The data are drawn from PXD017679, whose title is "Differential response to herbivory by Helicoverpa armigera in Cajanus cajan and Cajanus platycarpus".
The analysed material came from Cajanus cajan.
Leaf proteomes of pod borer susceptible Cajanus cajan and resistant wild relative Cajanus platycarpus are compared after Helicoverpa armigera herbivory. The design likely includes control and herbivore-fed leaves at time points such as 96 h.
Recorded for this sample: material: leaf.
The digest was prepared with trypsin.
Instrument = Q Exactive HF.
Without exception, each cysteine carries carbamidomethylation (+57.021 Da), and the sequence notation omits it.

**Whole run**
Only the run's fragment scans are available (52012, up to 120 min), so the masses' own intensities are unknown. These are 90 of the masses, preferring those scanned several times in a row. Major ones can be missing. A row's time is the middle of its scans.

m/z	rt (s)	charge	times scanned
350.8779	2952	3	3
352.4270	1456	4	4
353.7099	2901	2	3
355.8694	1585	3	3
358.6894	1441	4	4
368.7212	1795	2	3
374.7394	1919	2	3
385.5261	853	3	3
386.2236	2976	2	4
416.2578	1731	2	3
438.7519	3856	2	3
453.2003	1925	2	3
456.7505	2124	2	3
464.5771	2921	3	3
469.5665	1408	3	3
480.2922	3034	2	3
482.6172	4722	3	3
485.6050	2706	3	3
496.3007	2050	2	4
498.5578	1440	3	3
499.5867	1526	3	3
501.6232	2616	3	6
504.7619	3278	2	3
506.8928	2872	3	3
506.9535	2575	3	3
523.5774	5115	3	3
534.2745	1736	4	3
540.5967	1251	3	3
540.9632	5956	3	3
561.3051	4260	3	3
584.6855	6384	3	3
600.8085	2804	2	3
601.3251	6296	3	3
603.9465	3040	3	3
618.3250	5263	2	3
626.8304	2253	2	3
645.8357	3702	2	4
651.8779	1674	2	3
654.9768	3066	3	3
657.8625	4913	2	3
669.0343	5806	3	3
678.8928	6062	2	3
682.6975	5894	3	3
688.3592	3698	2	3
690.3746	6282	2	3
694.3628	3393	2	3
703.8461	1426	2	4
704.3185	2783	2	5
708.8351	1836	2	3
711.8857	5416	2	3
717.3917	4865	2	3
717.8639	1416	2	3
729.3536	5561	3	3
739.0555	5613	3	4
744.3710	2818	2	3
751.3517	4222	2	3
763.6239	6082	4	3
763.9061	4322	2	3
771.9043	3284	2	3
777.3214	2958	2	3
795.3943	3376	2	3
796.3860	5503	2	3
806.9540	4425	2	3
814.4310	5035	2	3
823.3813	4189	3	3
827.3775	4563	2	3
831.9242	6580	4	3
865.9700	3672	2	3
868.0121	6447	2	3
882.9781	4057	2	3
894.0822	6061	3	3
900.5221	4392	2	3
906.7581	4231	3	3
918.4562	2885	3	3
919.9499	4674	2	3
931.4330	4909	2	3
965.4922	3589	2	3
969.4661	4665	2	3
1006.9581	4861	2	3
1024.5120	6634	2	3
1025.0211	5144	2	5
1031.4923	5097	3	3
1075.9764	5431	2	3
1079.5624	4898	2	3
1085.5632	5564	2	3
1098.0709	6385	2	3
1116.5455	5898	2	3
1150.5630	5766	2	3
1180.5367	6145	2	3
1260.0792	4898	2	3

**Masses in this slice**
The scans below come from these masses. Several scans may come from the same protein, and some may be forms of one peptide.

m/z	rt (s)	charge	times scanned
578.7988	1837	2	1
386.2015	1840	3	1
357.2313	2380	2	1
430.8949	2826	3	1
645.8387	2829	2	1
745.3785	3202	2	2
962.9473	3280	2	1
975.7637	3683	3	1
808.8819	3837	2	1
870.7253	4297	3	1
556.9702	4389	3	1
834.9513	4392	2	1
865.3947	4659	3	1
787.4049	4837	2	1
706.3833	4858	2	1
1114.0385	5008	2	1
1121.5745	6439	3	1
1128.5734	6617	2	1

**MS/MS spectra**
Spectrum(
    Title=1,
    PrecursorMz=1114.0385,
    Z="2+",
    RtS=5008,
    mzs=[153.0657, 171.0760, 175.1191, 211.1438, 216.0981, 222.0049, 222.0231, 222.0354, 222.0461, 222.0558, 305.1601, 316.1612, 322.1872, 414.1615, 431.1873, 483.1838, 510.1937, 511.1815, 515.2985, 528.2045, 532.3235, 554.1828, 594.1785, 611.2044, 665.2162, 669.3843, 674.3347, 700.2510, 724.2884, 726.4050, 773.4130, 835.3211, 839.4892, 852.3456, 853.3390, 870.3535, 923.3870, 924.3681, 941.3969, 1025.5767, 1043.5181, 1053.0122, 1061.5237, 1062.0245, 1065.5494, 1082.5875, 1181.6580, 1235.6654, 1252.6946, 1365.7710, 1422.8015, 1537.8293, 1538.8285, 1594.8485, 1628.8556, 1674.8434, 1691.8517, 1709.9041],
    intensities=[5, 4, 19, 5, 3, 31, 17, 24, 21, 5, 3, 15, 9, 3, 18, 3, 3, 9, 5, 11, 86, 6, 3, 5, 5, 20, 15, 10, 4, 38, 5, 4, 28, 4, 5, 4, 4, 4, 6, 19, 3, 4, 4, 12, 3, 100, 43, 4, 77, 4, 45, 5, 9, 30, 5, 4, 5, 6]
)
Candidate peptides: no reliable match

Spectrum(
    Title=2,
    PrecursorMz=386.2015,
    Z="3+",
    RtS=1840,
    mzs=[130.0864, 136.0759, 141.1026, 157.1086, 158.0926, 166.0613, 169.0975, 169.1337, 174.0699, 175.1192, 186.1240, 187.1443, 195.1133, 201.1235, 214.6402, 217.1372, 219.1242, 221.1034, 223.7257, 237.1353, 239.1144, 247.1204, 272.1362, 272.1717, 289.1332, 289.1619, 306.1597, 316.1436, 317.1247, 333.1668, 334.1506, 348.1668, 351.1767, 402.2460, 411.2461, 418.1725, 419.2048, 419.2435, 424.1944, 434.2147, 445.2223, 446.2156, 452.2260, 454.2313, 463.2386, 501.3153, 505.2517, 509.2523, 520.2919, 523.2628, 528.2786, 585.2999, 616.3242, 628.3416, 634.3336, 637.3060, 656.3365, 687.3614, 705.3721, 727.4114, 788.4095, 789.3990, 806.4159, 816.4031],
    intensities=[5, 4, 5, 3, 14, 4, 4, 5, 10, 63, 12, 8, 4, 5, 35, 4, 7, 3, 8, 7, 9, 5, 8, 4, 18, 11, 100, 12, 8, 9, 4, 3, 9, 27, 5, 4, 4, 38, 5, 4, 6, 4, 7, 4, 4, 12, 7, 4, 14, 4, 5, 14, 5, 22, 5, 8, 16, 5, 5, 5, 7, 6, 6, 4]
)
Candidate peptides:
  NVHTANTLMR	99%
Peaks accounted for: 306.16 (y2) | 175.12 (y1) | 419.24 (y3) | 289.13 (y2-NH3) | 520.29 (y4) | 158.09 (y1-NH3) | 186.12 (a2) | 351.18 (b3) | 333.17 (b3-H2O) | 239.11 (int(HT)) | 637.31 (b6) | 788.41 (y7-H2O) | 452.23 (b4) | 237.14 (int(VH)) | 505.25 (b5-H2O) | 806.42 (y7) | 789.40 (y7-NH3) | 424.19 (int(HTAN)) | 687.36 (y6-H2O) | 705.37 (y6) | 616.32 (y5-H2O) | 634.33 (y5) | 434.21 (b4-H2O) | 523.26 (b5) | 334.15 (b3-NH3) | 463.24 (y8-H2O++) | 157.11 (y1-H2O) | 221.10 (int(HT-H2O))

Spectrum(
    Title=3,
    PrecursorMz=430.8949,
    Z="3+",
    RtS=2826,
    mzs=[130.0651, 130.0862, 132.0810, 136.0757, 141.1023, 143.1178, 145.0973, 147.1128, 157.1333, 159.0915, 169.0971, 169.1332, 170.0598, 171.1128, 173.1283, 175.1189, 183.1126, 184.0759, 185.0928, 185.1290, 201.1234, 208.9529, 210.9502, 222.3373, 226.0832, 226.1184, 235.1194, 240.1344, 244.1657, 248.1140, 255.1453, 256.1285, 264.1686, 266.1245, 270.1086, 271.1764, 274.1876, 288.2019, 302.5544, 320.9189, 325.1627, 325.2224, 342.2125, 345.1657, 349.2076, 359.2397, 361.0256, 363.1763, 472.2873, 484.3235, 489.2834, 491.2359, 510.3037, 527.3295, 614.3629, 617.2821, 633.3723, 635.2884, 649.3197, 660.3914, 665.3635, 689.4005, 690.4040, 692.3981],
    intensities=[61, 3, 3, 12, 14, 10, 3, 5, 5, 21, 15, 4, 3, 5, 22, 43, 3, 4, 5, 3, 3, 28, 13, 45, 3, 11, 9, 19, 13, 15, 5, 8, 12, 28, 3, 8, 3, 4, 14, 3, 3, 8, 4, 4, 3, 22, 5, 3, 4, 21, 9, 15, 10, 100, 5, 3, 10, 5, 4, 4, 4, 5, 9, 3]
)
Candidate peptides:
  GAHPQWSPAAIR	99%
Peaks accounted for: 527.33 (y5) | 175.12 (y1) | 266.12 (b3) | 359.24 (y3) | 159.09 (W immonium) | 240.13 (int(PAA)) | 248.11 (b3-H2O) | 491.24 (b5) | 264.17 (y5++) | 510.30 (y5-NH3) | 271.18 (y2-NH3) | 256.13 (int(SPA)) | 614.36 (y6) | 288.20 (y2) | 345.17 (b4-H2O) | 342.21 (y3-NH3) | 363.18 (b4)

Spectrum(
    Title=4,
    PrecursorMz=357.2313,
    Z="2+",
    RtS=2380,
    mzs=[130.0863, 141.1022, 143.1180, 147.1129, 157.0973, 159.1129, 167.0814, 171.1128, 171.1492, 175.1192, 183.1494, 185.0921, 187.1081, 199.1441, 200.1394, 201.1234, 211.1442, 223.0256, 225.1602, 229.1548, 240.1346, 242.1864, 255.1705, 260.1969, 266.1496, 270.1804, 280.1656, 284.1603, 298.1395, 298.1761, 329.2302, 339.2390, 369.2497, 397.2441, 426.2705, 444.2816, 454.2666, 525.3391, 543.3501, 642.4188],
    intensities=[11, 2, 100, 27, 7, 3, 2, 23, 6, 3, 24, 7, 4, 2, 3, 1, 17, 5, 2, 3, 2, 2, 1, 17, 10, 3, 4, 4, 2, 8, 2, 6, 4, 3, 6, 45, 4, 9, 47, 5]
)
Candidate peptides:
  AVVSPLK	75%
Peaks accounted for: 143.12 (a2) | 543.35 (y5) | 444.28 (y4) | 147.11 (y1) | 183.15 (int(PL-CO)) | 171.11 (b2) | 211.14 (int(PL)) | 260.20 (y2) | 130.09 (y1-NH3) | 266.15 (int(VSP-H2O)) | 525.34 (y5-H2O) | 298.18 (int(SPL)) | 185.09 (int(SP)) | 157.10 (int(SP-CO)) | 339.24 (y3-H2O) | 426.27 (y4-H2O) | 171.15 (int(VV-CO)) | 642.42 (y6) | 284.16 (int(VSP)) | 187.11 (int(VS)) | 280.17 (int(SPL-H2O)) | 454.27 (b5) | 159.11 (int(VS-CO)) | 270.18 (b3) | 397.24 (int(VSPL)) | 242.19 (a3) | 199.14 (int(VV)) | 167.08 (int(SP-H2O))

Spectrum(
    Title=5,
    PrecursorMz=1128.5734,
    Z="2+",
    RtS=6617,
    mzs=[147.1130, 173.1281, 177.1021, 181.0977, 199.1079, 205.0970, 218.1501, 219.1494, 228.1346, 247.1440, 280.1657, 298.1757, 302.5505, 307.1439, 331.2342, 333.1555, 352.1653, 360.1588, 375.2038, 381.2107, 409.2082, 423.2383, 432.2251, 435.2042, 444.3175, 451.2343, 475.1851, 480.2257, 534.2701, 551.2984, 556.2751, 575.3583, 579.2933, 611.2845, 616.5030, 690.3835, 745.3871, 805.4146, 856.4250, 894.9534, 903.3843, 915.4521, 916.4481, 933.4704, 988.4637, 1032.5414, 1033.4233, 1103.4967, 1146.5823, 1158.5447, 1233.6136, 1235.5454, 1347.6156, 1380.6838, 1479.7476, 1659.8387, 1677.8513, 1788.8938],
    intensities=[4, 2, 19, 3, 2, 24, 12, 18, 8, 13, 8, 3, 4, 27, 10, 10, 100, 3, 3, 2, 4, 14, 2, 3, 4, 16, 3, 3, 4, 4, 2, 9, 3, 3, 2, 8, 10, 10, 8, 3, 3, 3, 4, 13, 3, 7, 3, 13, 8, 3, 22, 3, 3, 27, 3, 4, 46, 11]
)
Candidate peptides:
  GFFVQPTVFSNVQDDMLIAK	99%
Peaks accounted for: 352.17 (b3) | 1677.85 (y15) | 1380.68 (y12) | 205.10 (b2) | 1233.61 (y11) | 177.10 (a2) | 219.15 (int(FV-CO)) | 451.23 (b4) | 423.24 (a4) | 933.47 (y8) | 247.14 (int(FV)) | 218.15 (y2) | 1788.89 (y16-NH3) | 805.41 (y7) | 331.23 (y3) | 575.36 (y5) | 280.17 (int(PTV-H2O)) | 690.38 (y6) | 228.13 (int(VQ)) | 1146.58 (y10) | 1032.54 (y9) | 147.11 (y1) | 916.45 (y8-NH3) | 1659.84 (y15-H2O) | 551.30 (a5) | 444.32 (y4) | 1479.75 (y13) | 375.20 (int(FVQ)) | 894.95 (y16-NH3++) | 181.10 (int(PT-H2O)) | 298.18 (int(PTV)) | 915.45 (y8-H2O) | 360.16 (int(DML)) | 579.29 (b5) | 475.19 (int(DDML)) | 199.11 (int(PT))

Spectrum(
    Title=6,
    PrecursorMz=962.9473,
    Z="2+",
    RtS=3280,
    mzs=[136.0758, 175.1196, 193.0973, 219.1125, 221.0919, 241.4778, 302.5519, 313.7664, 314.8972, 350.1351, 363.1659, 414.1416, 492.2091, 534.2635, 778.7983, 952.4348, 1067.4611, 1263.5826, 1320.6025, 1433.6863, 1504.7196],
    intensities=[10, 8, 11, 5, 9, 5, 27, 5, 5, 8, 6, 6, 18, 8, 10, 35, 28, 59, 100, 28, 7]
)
Candidate peptides:
  GYEAALGPVDSTTESNSAR	99%
Peaks accounted for: 1320.60 (y13) | 1263.58 (y12) | 952.43 (y9) | 1067.46 (y10) | 1433.69 (y14) | 492.21 (b5) | 193.10 (a2) | 136.08 (Y immonium) | 221.09 (b2) | 175.12 (y1) | 534.26 (y5) | 350.14 (b3) | 1504.72 (y15)

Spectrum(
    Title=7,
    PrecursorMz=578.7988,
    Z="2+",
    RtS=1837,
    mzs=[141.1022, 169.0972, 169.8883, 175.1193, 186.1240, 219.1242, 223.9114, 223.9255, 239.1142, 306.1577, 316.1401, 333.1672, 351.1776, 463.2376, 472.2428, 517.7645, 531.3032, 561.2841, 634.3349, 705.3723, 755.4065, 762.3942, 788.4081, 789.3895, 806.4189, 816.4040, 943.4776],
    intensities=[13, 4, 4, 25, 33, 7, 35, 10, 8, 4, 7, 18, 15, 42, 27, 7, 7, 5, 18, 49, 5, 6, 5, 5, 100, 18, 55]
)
The same neutral mass as scan 2, at another charge and at about the same time. Recurring here: that scan's b3, y1, y2, y5, y6 and y7.
Candidate peptides:
  NVHTANTLMR	99%
Peaks accounted for: 806.42 (y7) | 943.48 (y8) | 705.37 (y6) | 463.24 (y8-H2O++) | 186.12 (a2) | 472.24 (y8++) | 175.12 (y1) | 634.33 (y5) | 333.17 (b3-H2O) | 351.18 (b3) | 239.11 (int(HT)) | 788.41 (y7-H2O) | 789.39 (y7-NH3) | 306.16 (y2)

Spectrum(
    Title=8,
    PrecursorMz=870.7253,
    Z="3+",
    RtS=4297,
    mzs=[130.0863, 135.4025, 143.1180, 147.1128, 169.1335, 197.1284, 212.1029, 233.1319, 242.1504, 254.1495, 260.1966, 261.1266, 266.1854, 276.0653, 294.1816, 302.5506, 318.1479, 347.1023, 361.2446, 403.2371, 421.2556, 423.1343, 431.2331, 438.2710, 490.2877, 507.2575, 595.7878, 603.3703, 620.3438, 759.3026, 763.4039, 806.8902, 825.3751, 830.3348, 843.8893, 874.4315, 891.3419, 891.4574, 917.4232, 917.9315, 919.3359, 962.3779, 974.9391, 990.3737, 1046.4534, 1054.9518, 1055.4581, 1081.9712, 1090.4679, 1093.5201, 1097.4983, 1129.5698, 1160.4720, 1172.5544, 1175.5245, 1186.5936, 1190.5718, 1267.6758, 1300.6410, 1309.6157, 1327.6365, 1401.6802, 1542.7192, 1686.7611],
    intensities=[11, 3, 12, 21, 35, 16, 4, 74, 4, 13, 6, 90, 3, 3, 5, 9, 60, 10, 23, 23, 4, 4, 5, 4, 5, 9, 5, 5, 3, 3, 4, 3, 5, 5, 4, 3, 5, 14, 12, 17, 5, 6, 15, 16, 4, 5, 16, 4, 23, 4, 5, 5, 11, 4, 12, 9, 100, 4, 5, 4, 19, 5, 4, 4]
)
Candidate peptides:
  M(ox)LGIACDFGSSQHPSDQCLETLK	99%
Peaks accounted for: 1190.57 (y10) | 261.13 (b2) | 233.13 (a2) | 318.15 (b3) | 403.24 (a4) | 361.24 (y3) | 1090.47 (y19++) | 147.11 (y1) | 1327.64 (y11) | 917.93 (y16++ isotope) | 197.13 (b2-CH4SO) | 974.94 (y17++) | 891.46 (y7) | 254.15 (b3-CH4SO) | 917.42 (y16++) | 1175.52 (y21++) | 130.09 (y1-NH3) | 347.10 (int(ACD)) | 260.20 (y2) | 1054.95 (y18++) | 431.23 (b4) | 603.37 (y5) | 490.29 (y4) | 595.79 (y10++) | 1093.52 (y9) | 763.40 (y6) | 1686.76 (y15) | 423.13 (int(CDF)) | 242.15 (int(GIA)) | 1309.62 (y11-H2O) | 1542.72 (y13) | 843.89 (y15++) | 1172.55 (y10-H2O) | 438.27 (b5-CH4SO) | 874.43 (y7-NH3) | 276.07 (int(CD))

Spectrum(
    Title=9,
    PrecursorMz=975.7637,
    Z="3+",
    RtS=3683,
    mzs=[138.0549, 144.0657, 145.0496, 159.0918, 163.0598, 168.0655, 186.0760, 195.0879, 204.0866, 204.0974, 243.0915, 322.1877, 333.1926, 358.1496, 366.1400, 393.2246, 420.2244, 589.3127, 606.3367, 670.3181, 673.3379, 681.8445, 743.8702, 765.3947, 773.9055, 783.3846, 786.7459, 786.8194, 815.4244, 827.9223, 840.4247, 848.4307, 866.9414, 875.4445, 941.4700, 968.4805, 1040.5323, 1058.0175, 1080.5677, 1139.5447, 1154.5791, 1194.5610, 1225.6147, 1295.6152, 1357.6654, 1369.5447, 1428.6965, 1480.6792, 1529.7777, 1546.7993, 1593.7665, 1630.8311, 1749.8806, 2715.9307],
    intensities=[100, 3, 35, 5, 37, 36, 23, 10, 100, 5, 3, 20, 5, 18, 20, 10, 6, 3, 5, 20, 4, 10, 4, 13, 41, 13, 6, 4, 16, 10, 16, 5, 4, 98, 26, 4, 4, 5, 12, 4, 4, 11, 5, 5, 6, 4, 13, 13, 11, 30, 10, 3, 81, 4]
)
Candidate peptides:
  ALHAN(HexNAc2Hex6)VTGISYSWK	90%
Peaks accounted for: 138.05 (HexNAc fragment oxonium) | 204.09 (HexNAc oxonium) | 875.44 (Y1++) | 1749.88 (Y1) | 773.91 (Y0++) | 168.07 (HexNAc-2H2O oxonium) | 1546.80 (Y0) | 941.47 (y8) | 186.08 (HexNAc-H2O oxonium) | 322.19 (b3) | 670.32 (y5) | 366.14 (HexHexNAc oxonium) | 840.42 (y7) | 765.39 (y6-H2O) | 393.22 (b4) | 681.84 (y12++) | 420.22 (y3) | 333.19 (y2) | 606.34 (b6) | 1225.61 (y11) | 159.09 (W immonium) | 1058.02 (Y3++) | 1040.53 (y9) | 1154.58 (y10) | 589.31 (b6-NH3) | 144.07 (HexNAc fragment oxonium)

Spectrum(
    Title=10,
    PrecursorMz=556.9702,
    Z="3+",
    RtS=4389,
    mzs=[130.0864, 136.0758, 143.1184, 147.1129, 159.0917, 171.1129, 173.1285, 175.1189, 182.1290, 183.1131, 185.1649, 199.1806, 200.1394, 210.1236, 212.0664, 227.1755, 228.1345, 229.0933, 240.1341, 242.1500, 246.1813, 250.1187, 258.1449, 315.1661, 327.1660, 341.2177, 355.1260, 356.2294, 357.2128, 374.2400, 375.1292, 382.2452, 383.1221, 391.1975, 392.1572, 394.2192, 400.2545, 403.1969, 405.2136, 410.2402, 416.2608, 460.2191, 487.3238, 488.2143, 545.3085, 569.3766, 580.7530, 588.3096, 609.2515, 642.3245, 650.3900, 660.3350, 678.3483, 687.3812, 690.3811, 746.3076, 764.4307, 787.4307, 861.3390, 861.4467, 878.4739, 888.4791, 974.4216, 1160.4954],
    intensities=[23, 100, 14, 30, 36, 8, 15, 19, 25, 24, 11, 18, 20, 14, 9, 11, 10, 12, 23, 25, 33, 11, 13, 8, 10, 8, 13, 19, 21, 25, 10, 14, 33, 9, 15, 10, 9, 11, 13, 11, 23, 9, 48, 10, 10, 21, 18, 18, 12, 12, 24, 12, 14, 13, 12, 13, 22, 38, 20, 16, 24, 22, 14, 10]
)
Candidate peptides:
  EKGIYSLNNYLQVK	99%
Peaks accounted for: 136.08 (Y immonium) | 487.32 (y4) | 246.18 (y2) | 147.11 (y1) | 374.24 (y3) | 878.47 (y7) | 650.39 (y5) | 130.09 (y1-NH3) | 240.13 (b2-H2O) | 764.43 (y6) | 357.21 (y3-NH3) | 356.23 (y3-H2O) | 861.45 (y7-NH3) | 392.16 (int(NNY)) | 678.35 (b6) | 405.21 (int(YLQ)) | 258.14 (b2) | 660.34 (b6-H2O) | 410.24 (b4-H2O) | 391.20 (int(NYL)) | 315.17 (b3)
Likely interfering peptide: QVLGIWLDHCACAK, charge 3, m/z 557.61; its peaks: 228.13 (b2) | 341.22 (b3) | 609.25 (y5) | 746.31 (y6) | 861.34 (y7) | 974.42 (y8) | 1160.50 (y9)

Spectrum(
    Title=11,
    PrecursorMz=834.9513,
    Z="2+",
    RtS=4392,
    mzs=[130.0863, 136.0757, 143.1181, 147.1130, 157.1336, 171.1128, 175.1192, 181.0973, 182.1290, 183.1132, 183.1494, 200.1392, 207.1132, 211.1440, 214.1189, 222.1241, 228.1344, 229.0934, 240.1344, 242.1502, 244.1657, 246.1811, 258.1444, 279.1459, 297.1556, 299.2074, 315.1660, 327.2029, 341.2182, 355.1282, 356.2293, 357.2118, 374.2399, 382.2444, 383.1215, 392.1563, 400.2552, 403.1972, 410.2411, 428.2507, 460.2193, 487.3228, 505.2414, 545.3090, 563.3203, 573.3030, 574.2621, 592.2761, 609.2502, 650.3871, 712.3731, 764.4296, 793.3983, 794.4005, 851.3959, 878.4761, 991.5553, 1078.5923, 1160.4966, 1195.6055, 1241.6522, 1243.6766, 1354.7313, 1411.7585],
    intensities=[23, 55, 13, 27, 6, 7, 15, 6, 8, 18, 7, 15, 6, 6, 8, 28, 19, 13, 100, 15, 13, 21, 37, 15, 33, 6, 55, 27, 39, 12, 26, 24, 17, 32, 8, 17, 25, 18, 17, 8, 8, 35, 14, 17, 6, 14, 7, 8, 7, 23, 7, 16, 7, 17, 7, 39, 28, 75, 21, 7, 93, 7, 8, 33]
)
The same neutral mass as scan 10, in a different charge state and at about the same time. The peaks in common include scan 10's b3, y1, y2, y3, y4, y5, y6 and y7.
Candidate peptides:
  EKGIYSLNNYLQVK	99%
Peaks accounted for: 240.13 (b2-H2O) | 1241.65 (y10) | 1078.59 (y9) | 136.08 (Y immonium) | 315.17 (b3) | 878.48 (y7) | 341.22 (int(LQV)) | 258.14 (b2) | 487.32 (y4) | 297.16 (b3-H2O) | 1411.76 (y12) | 991.56 (y8) | 147.11 (y1) | 356.23 (y3-H2O) | 400.26 (a4) | 357.21 (y3-NH3) | 130.09 (y1-NH3) | 650.39 (y5) | 246.18 (y2) | 228.13 (int(LN)) | 374.24 (y3) | 410.24 (b4-H2O) | 392.16 (int(NNY)) | 764.43 (y6) | 242.15 (int(LQ)) | 200.14 (int(LN-CO)) | 505.24 (int(LNNY)) | 573.30 (b5-H2O) | 143.12 (int(GI-CO)) | 229.09 (int(NN)) | 428.25 (b4) | 1354.73 (y11) | 171.11 (int(GI)) | 299.21 (int(KGI))

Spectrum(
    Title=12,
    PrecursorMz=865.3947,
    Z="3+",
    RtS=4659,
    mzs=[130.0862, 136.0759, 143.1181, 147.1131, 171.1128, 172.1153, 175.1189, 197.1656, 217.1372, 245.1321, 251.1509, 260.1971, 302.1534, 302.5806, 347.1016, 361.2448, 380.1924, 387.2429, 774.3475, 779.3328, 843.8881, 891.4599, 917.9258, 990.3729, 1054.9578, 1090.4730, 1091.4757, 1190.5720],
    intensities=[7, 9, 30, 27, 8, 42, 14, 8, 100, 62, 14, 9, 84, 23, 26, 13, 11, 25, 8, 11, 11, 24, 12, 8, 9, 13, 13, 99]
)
Compared with scan 8, this peptide measures about 15.99 Da lighter. The peaks in common include scan 8's y1, y2, y3, y7, y10, y15++, y18++ and y19++. Moved by the same mass: scan 8's b2 to 245.13, b3 to 302.15.
Candidate peptides:
  MLGIACDFGSSQHPSDQCLETLK	90%
Peaks accounted for: 217.14 (a2) | 1190.57 (y10) | 302.15 (b3) | 245.13 (b2) | 143.12 (int(LG-CO)) | 147.11 (y1) | 347.10 (int(ACD)) | 891.46 (y7) | 361.24 (y3) | 1090.47 (y19++) | 843.89 (y15++) | 1054.96 (y18++) | 260.20 (y2) | 171.11 (int(LG)) | 130.09 (y1-NH3)

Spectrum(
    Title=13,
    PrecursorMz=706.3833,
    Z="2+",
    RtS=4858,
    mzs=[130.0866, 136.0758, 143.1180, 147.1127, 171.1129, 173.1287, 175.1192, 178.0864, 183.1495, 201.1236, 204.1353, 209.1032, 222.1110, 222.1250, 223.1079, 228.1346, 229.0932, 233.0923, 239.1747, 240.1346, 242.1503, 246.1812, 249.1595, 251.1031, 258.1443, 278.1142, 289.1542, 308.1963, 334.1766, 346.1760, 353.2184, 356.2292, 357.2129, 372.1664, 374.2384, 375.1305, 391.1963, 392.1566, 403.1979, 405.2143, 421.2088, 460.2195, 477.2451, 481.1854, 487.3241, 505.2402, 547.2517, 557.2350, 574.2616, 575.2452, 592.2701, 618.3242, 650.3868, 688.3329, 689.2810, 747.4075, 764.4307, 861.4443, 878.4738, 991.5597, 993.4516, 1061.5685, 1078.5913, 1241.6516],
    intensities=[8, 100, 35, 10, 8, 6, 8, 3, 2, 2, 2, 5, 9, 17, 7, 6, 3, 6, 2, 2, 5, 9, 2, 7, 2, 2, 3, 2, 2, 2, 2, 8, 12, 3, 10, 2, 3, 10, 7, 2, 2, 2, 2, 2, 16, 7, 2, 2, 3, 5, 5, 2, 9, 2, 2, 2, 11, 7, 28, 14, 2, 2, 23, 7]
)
Compared with scan 11, the neutral mass is about 257.14 Da lighter. Recurring here: scan 11's y3, y4, y5, y6, y7, y8, y9 and y10. Moved by the same mass: scan 11's b4 to 171.11 (b2 here).
Candidate peptides:
  GIYSLNNYLQVK	99%
Peaks accounted for: 136.08 (Y immonium) | 143.12 (a2) | 878.47 (y7) | 1078.59 (y9) | 487.32 (y4) | 991.56 (y8) | 357.21 (y3-NH3) | 764.43 (y6) | 392.16 (int(NNY)) | 147.11 (y1) | 374.24 (y3) | 246.18 (y2) | 650.39 (y5) | 130.09 (y1-NH3) | 356.23 (y3-H2O) | 171.11 (b2) | 1241.65 (y10) | 251.10 (int(YS)) | 223.11 (int(YS-CO)) | 861.44 (y7-NH3) | 505.24 (int(LNNY)) | 403.20 (b4-H2O) | 173.13 (int(SL-CO)) | 228.13 (int(LN)) | 233.09 (int(YS-H2O)) | 242.15 (int(LQ)) | 229.09 (int(NN)) | 391.20 (int(NYL)) | 278.11 (int(NY)) | 334.18 (b3) | 1061.57 (y9-NH3) | 405.21 (int(YLQ)) | 421.21 (b4) | 747.41 (y6-NH3) | 201.12 (int(SL))

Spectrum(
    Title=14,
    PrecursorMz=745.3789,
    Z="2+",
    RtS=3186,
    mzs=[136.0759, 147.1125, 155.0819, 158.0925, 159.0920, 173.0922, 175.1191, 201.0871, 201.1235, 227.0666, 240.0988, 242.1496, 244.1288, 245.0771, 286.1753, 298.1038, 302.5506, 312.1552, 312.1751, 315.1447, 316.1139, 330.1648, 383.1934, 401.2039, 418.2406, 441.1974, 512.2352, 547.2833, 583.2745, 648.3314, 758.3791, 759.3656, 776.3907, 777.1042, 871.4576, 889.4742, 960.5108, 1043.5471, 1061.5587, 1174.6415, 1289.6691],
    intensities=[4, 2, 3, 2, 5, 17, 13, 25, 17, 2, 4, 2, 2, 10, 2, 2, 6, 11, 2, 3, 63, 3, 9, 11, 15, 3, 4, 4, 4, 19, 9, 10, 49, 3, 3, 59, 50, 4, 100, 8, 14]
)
Candidate peptides:
  AEDLTAINTESAVR	99%
Peaks accounted for: 1061.56 (y10) | 316.11 (b3) | 889.47 (y8) | 960.51 (y9) | 776.39 (y7) | 201.09 (b2) | 173.09 (a2) | 1289.67 (y12) | 175.12 (y1) | 401.20 (int(DLTA)) | 312.16 (int(DLT-H2O)) | 759.37 (y7-NH3) | 245.08 (int(ED)) | 758.38 (y7-H2O) | 1174.64 (y11) | 1043.55 (y10-H2O) | 583.27 (b6-H2O) | 512.24 (b5-H2O) | 330.16 (int(DLT)) | 871.46 (y8-H2O) | 227.07 (int(ED-H2O)) | 286.18 (int(LTA)) | 298.10 (b3-H2O) | 158.09 (y1-NH3)

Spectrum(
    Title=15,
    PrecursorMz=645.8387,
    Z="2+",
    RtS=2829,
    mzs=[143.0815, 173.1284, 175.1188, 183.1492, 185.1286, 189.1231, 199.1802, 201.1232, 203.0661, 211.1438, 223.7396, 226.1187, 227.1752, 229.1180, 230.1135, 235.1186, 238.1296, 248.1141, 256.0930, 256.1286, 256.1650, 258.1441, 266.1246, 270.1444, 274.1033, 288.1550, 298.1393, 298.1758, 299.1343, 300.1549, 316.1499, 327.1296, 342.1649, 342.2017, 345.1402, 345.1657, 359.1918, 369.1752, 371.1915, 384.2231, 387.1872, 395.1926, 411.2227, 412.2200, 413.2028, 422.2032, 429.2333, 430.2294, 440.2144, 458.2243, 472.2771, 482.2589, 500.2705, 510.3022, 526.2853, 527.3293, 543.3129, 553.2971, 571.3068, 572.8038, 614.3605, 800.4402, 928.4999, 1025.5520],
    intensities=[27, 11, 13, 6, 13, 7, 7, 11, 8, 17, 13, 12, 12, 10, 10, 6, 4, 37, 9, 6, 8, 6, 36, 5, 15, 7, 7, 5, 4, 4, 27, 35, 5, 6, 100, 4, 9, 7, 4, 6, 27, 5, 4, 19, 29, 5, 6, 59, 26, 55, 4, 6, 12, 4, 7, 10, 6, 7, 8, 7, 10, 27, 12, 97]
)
Same neutral mass as scan 3, at another charge and at about the same time. Recurring here: scan 3's b3, y1, y5 and y6.
Candidate peptides:
  GAHPQWSPAAIR	99%
Peaks accounted for: 1025.55 (y9) | 248.11 (b3-H2O) | 266.12 (b3) | 800.44 (y7) | 175.12 (y1) | 928.50 (y8) | 614.36 (y6) | 527.33 (y5) | 256.17 (int(AAI)) | 572.80 (y10-H2O++) | 256.13 (int(SPA)) | 510.30 (y5-NH3) | 238.13 (a3) | 345.17 (b4-H2O)

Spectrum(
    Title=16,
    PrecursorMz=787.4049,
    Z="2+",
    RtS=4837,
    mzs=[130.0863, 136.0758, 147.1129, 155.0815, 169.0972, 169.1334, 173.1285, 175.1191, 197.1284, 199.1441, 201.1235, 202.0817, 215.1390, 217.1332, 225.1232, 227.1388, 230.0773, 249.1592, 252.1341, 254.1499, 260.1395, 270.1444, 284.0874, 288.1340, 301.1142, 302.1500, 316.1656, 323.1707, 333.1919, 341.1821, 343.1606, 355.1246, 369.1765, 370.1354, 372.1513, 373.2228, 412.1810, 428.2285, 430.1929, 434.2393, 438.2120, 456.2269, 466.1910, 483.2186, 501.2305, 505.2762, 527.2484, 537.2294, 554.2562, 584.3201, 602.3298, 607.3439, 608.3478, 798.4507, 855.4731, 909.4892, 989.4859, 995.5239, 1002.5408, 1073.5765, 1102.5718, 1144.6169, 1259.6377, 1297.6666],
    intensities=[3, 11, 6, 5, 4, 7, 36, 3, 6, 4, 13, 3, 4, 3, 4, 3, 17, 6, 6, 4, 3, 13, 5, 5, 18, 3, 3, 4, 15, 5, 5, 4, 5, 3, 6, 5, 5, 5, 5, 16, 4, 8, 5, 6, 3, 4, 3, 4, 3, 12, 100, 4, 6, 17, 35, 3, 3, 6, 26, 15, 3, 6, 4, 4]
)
Candidate peptides:
  SLNDAAFGPVPATWK	99%
Peaks accounted for: 602.33 (y5) | 173.13 (a2) | 855.47 (y8) | 1002.54 (y9) | 301.11 (int(NDA)) | 230.08 (int(ND)) | 798.45 (y7) | 434.24 (y3) | 1073.58 (y10) | 333.19 (y2) | 201.12 (b2) | 270.14 (int(PAT)) | 584.32 (y5-H2O) | 456.23 (int(PATW)) | 169.13 (int(PV-CO)) | 483.22 (b5-H2O) | 1144.62 (y11) | 372.15 (int(NDAA)) | 147.11 (y1) | 252.13 (int(PAT-H2O)) | 197.13 (int(PV)) | 412.18 (b4-H2O) | 288.13 (int(TW)) | 155.08 (int(GP)) | 430.19 (b4) | 343.16 (int(LND)) | 505.28 (y4) | 169.10 (int(PA)) | 254.15 (int(GPV)) | 1259.64 (y12) | 302.15 (int(FGP)) | 501.23 (b5) | 260.14 (int(TW-CO)) | 554.26 (b6-H2O) | 316.17 (y2-NH3) | 202.08 (int(ND-CO)) | 130.09 (y1-NH3)

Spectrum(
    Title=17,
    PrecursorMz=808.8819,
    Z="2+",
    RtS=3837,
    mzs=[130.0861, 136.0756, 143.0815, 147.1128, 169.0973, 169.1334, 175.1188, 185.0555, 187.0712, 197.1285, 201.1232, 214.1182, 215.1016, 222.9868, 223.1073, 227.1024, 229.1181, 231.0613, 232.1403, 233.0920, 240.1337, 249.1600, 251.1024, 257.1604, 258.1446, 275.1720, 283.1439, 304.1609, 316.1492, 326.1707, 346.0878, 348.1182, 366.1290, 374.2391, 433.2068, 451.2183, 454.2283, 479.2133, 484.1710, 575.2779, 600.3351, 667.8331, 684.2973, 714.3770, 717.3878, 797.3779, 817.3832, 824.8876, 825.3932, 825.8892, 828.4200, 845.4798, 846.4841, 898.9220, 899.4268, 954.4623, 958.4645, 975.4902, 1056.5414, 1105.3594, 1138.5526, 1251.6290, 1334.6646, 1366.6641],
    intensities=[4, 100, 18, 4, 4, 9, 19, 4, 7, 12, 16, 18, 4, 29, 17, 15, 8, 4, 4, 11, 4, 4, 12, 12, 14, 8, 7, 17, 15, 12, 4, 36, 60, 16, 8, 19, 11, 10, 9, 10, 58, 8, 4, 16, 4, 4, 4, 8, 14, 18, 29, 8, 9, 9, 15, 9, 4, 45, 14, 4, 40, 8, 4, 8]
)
Candidate peptides:
  YSDLYFNNPEVQK	99%
Peaks accounted for: 136.08 (Y immonium) | 366.13 (b3) | 600.34 (y5) | 975.49 (y8) | 1138.55 (y9) | 348.12 (b3-H2O) | 828.42 (y7) | 451.22 (a4) | 223.11 (a2) | 374.24 (y3) | 714.38 (y6) | 201.12 (int(DL-CO)) | 316.15 (int(SDL)) | 227.10 (int(PE)) | 258.14 (y2-NH3) | 326.17 (int(PEV)) | 257.16 (y2-H2O) | 251.10 (b2) | 454.23 (int(PEVQ)) | 233.09 (b2-H2O) | 479.21 (b4) | 229.12 (int(DL)) | 275.17 (y2) | 1366.66 (y11) | 1251.63 (y10) | 130.09 (y1-NH3) | 147.11 (y1) | 958.46 (y8-NH3)

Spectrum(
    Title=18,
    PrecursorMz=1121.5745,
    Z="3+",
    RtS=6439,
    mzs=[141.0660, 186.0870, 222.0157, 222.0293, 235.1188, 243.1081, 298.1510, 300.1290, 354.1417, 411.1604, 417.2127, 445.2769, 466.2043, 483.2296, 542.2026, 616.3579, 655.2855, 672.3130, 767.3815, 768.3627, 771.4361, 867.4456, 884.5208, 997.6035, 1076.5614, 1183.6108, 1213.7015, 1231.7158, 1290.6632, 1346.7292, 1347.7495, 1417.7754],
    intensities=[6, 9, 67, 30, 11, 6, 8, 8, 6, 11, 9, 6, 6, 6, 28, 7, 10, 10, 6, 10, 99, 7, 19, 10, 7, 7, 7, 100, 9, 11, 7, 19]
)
Candidate peptides:
  NAGGAGMILVNGEAYGEELVADPHLLPAASLGQK	90%
Peaks accounted for: 1231.72 (y12) | 771.44 (y8) | 542.20 (b7-NH3) | 1417.78 (y14) | 884.52 (y9) | 411.16 (b6-NH3) | 1346.73 (y13) | 235.12 (int(PH)) | 997.60 (y10) | 655.29 (b8-NH3) | 768.36 (b9-NH3) | 672.31 (b8) | 186.09 (b2) | 300.13 (b4) | 867.45 (b10-NH3) | 1213.70 (y12-H2O) | 616.36 (y12++) | 445.28 (y4) | 767.38 (b9-H2O) | 243.11 (b3) | 354.14 (b5-NH3)

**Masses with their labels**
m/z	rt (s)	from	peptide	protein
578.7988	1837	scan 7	NVHTANTLMR	aldehyde dehydrogenase (NAD(+)) (A0A151QQW4)
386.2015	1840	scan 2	NVHTANTLMR	aldehyde dehydrogenase (NAD(+)) (A0A151QQW4)
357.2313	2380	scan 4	AVVSPLK (uncertain)	aldehyde dehydrogenase (NAD(+)) (A0A151QQW4), if the peptide is right
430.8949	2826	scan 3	GAHPQWSPAAIR	Subtilisin-like protease (A0A151QTF1)
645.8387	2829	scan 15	GAHPQWSPAAIR	Subtilisin-like protease (A0A151QTF1)
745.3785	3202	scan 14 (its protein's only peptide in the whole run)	AEDLTAINTESAVR	Polygalacturonase (A0A151U6E2) (rests on one peptide)
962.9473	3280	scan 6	GYEAALGPVDSTTESNSAR	Subtilisin-like protease (A0A151QTF1)
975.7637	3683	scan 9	ALHAN(HexNAc2Hex6)VTGISYSWK	Carboxypeptidase (A0A151QX53)
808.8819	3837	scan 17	YSDLYFNNPEVQK	Carboxypeptidase (A0A151QX53)
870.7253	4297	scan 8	M(ox)LGIACDFGSSQHPSDQCLETLK	Carboxypeptidase (A0A151QX53)
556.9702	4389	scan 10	EKGIYSLNNYLQVK	aldehyde dehydrogenase (NAD(+)) (A0A151QQW4)
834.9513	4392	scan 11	EKGIYSLNNYLQVK	aldehyde dehydrogenase (NAD(+)) (A0A151QQW4)
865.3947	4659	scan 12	MLGIACDFGSSQHPSDQCLETLK	Carboxypeptidase (A0A151QX53)
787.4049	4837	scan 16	SLNDAAFGPVPATWK	Subtilisin-like protease (A0A151QTF1)
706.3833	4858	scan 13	GIYSLNNYLQVK	aldehyde dehydrogenase (NAD(+)) (A0A151QQW4)
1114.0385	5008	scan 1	unknown	-
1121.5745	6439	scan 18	NAGGAGMILVNGEAYGEELVADPHLLPAASLGQK	Subtilisin-like protease (A0A151QTF1)
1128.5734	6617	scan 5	GFFVQPTVFSNVQDDMLIAK	aldehyde dehydrogenase (NAD(+)) (A0A151QQW4)

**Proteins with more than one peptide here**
- Scans 2, 5, 7, 10, 11 and 13: 4 peptides of aldehyde dehydrogenase (NAD(+)) (KK1_046552, A0A151QQW4). These scans cover residues 411-430, 468-477 and 509-522 of its 534 residues. Scan 4 may belong here too.
- Scans 3, 6, 15, 16 and 18: 4 peptides of Subtilisin-like protease (KK1_045539, A0A151QTF1). These scans cover residues 107-121, 148-166, 378-411 and 516-527 of its 725 residues.
- Scans 8, 9, 12 and 17: 3 peptides of Carboxypeptidase (KK1_044050, A0A151QX53). These scans cover residues 306-328 and 375-401 of its 562 residues.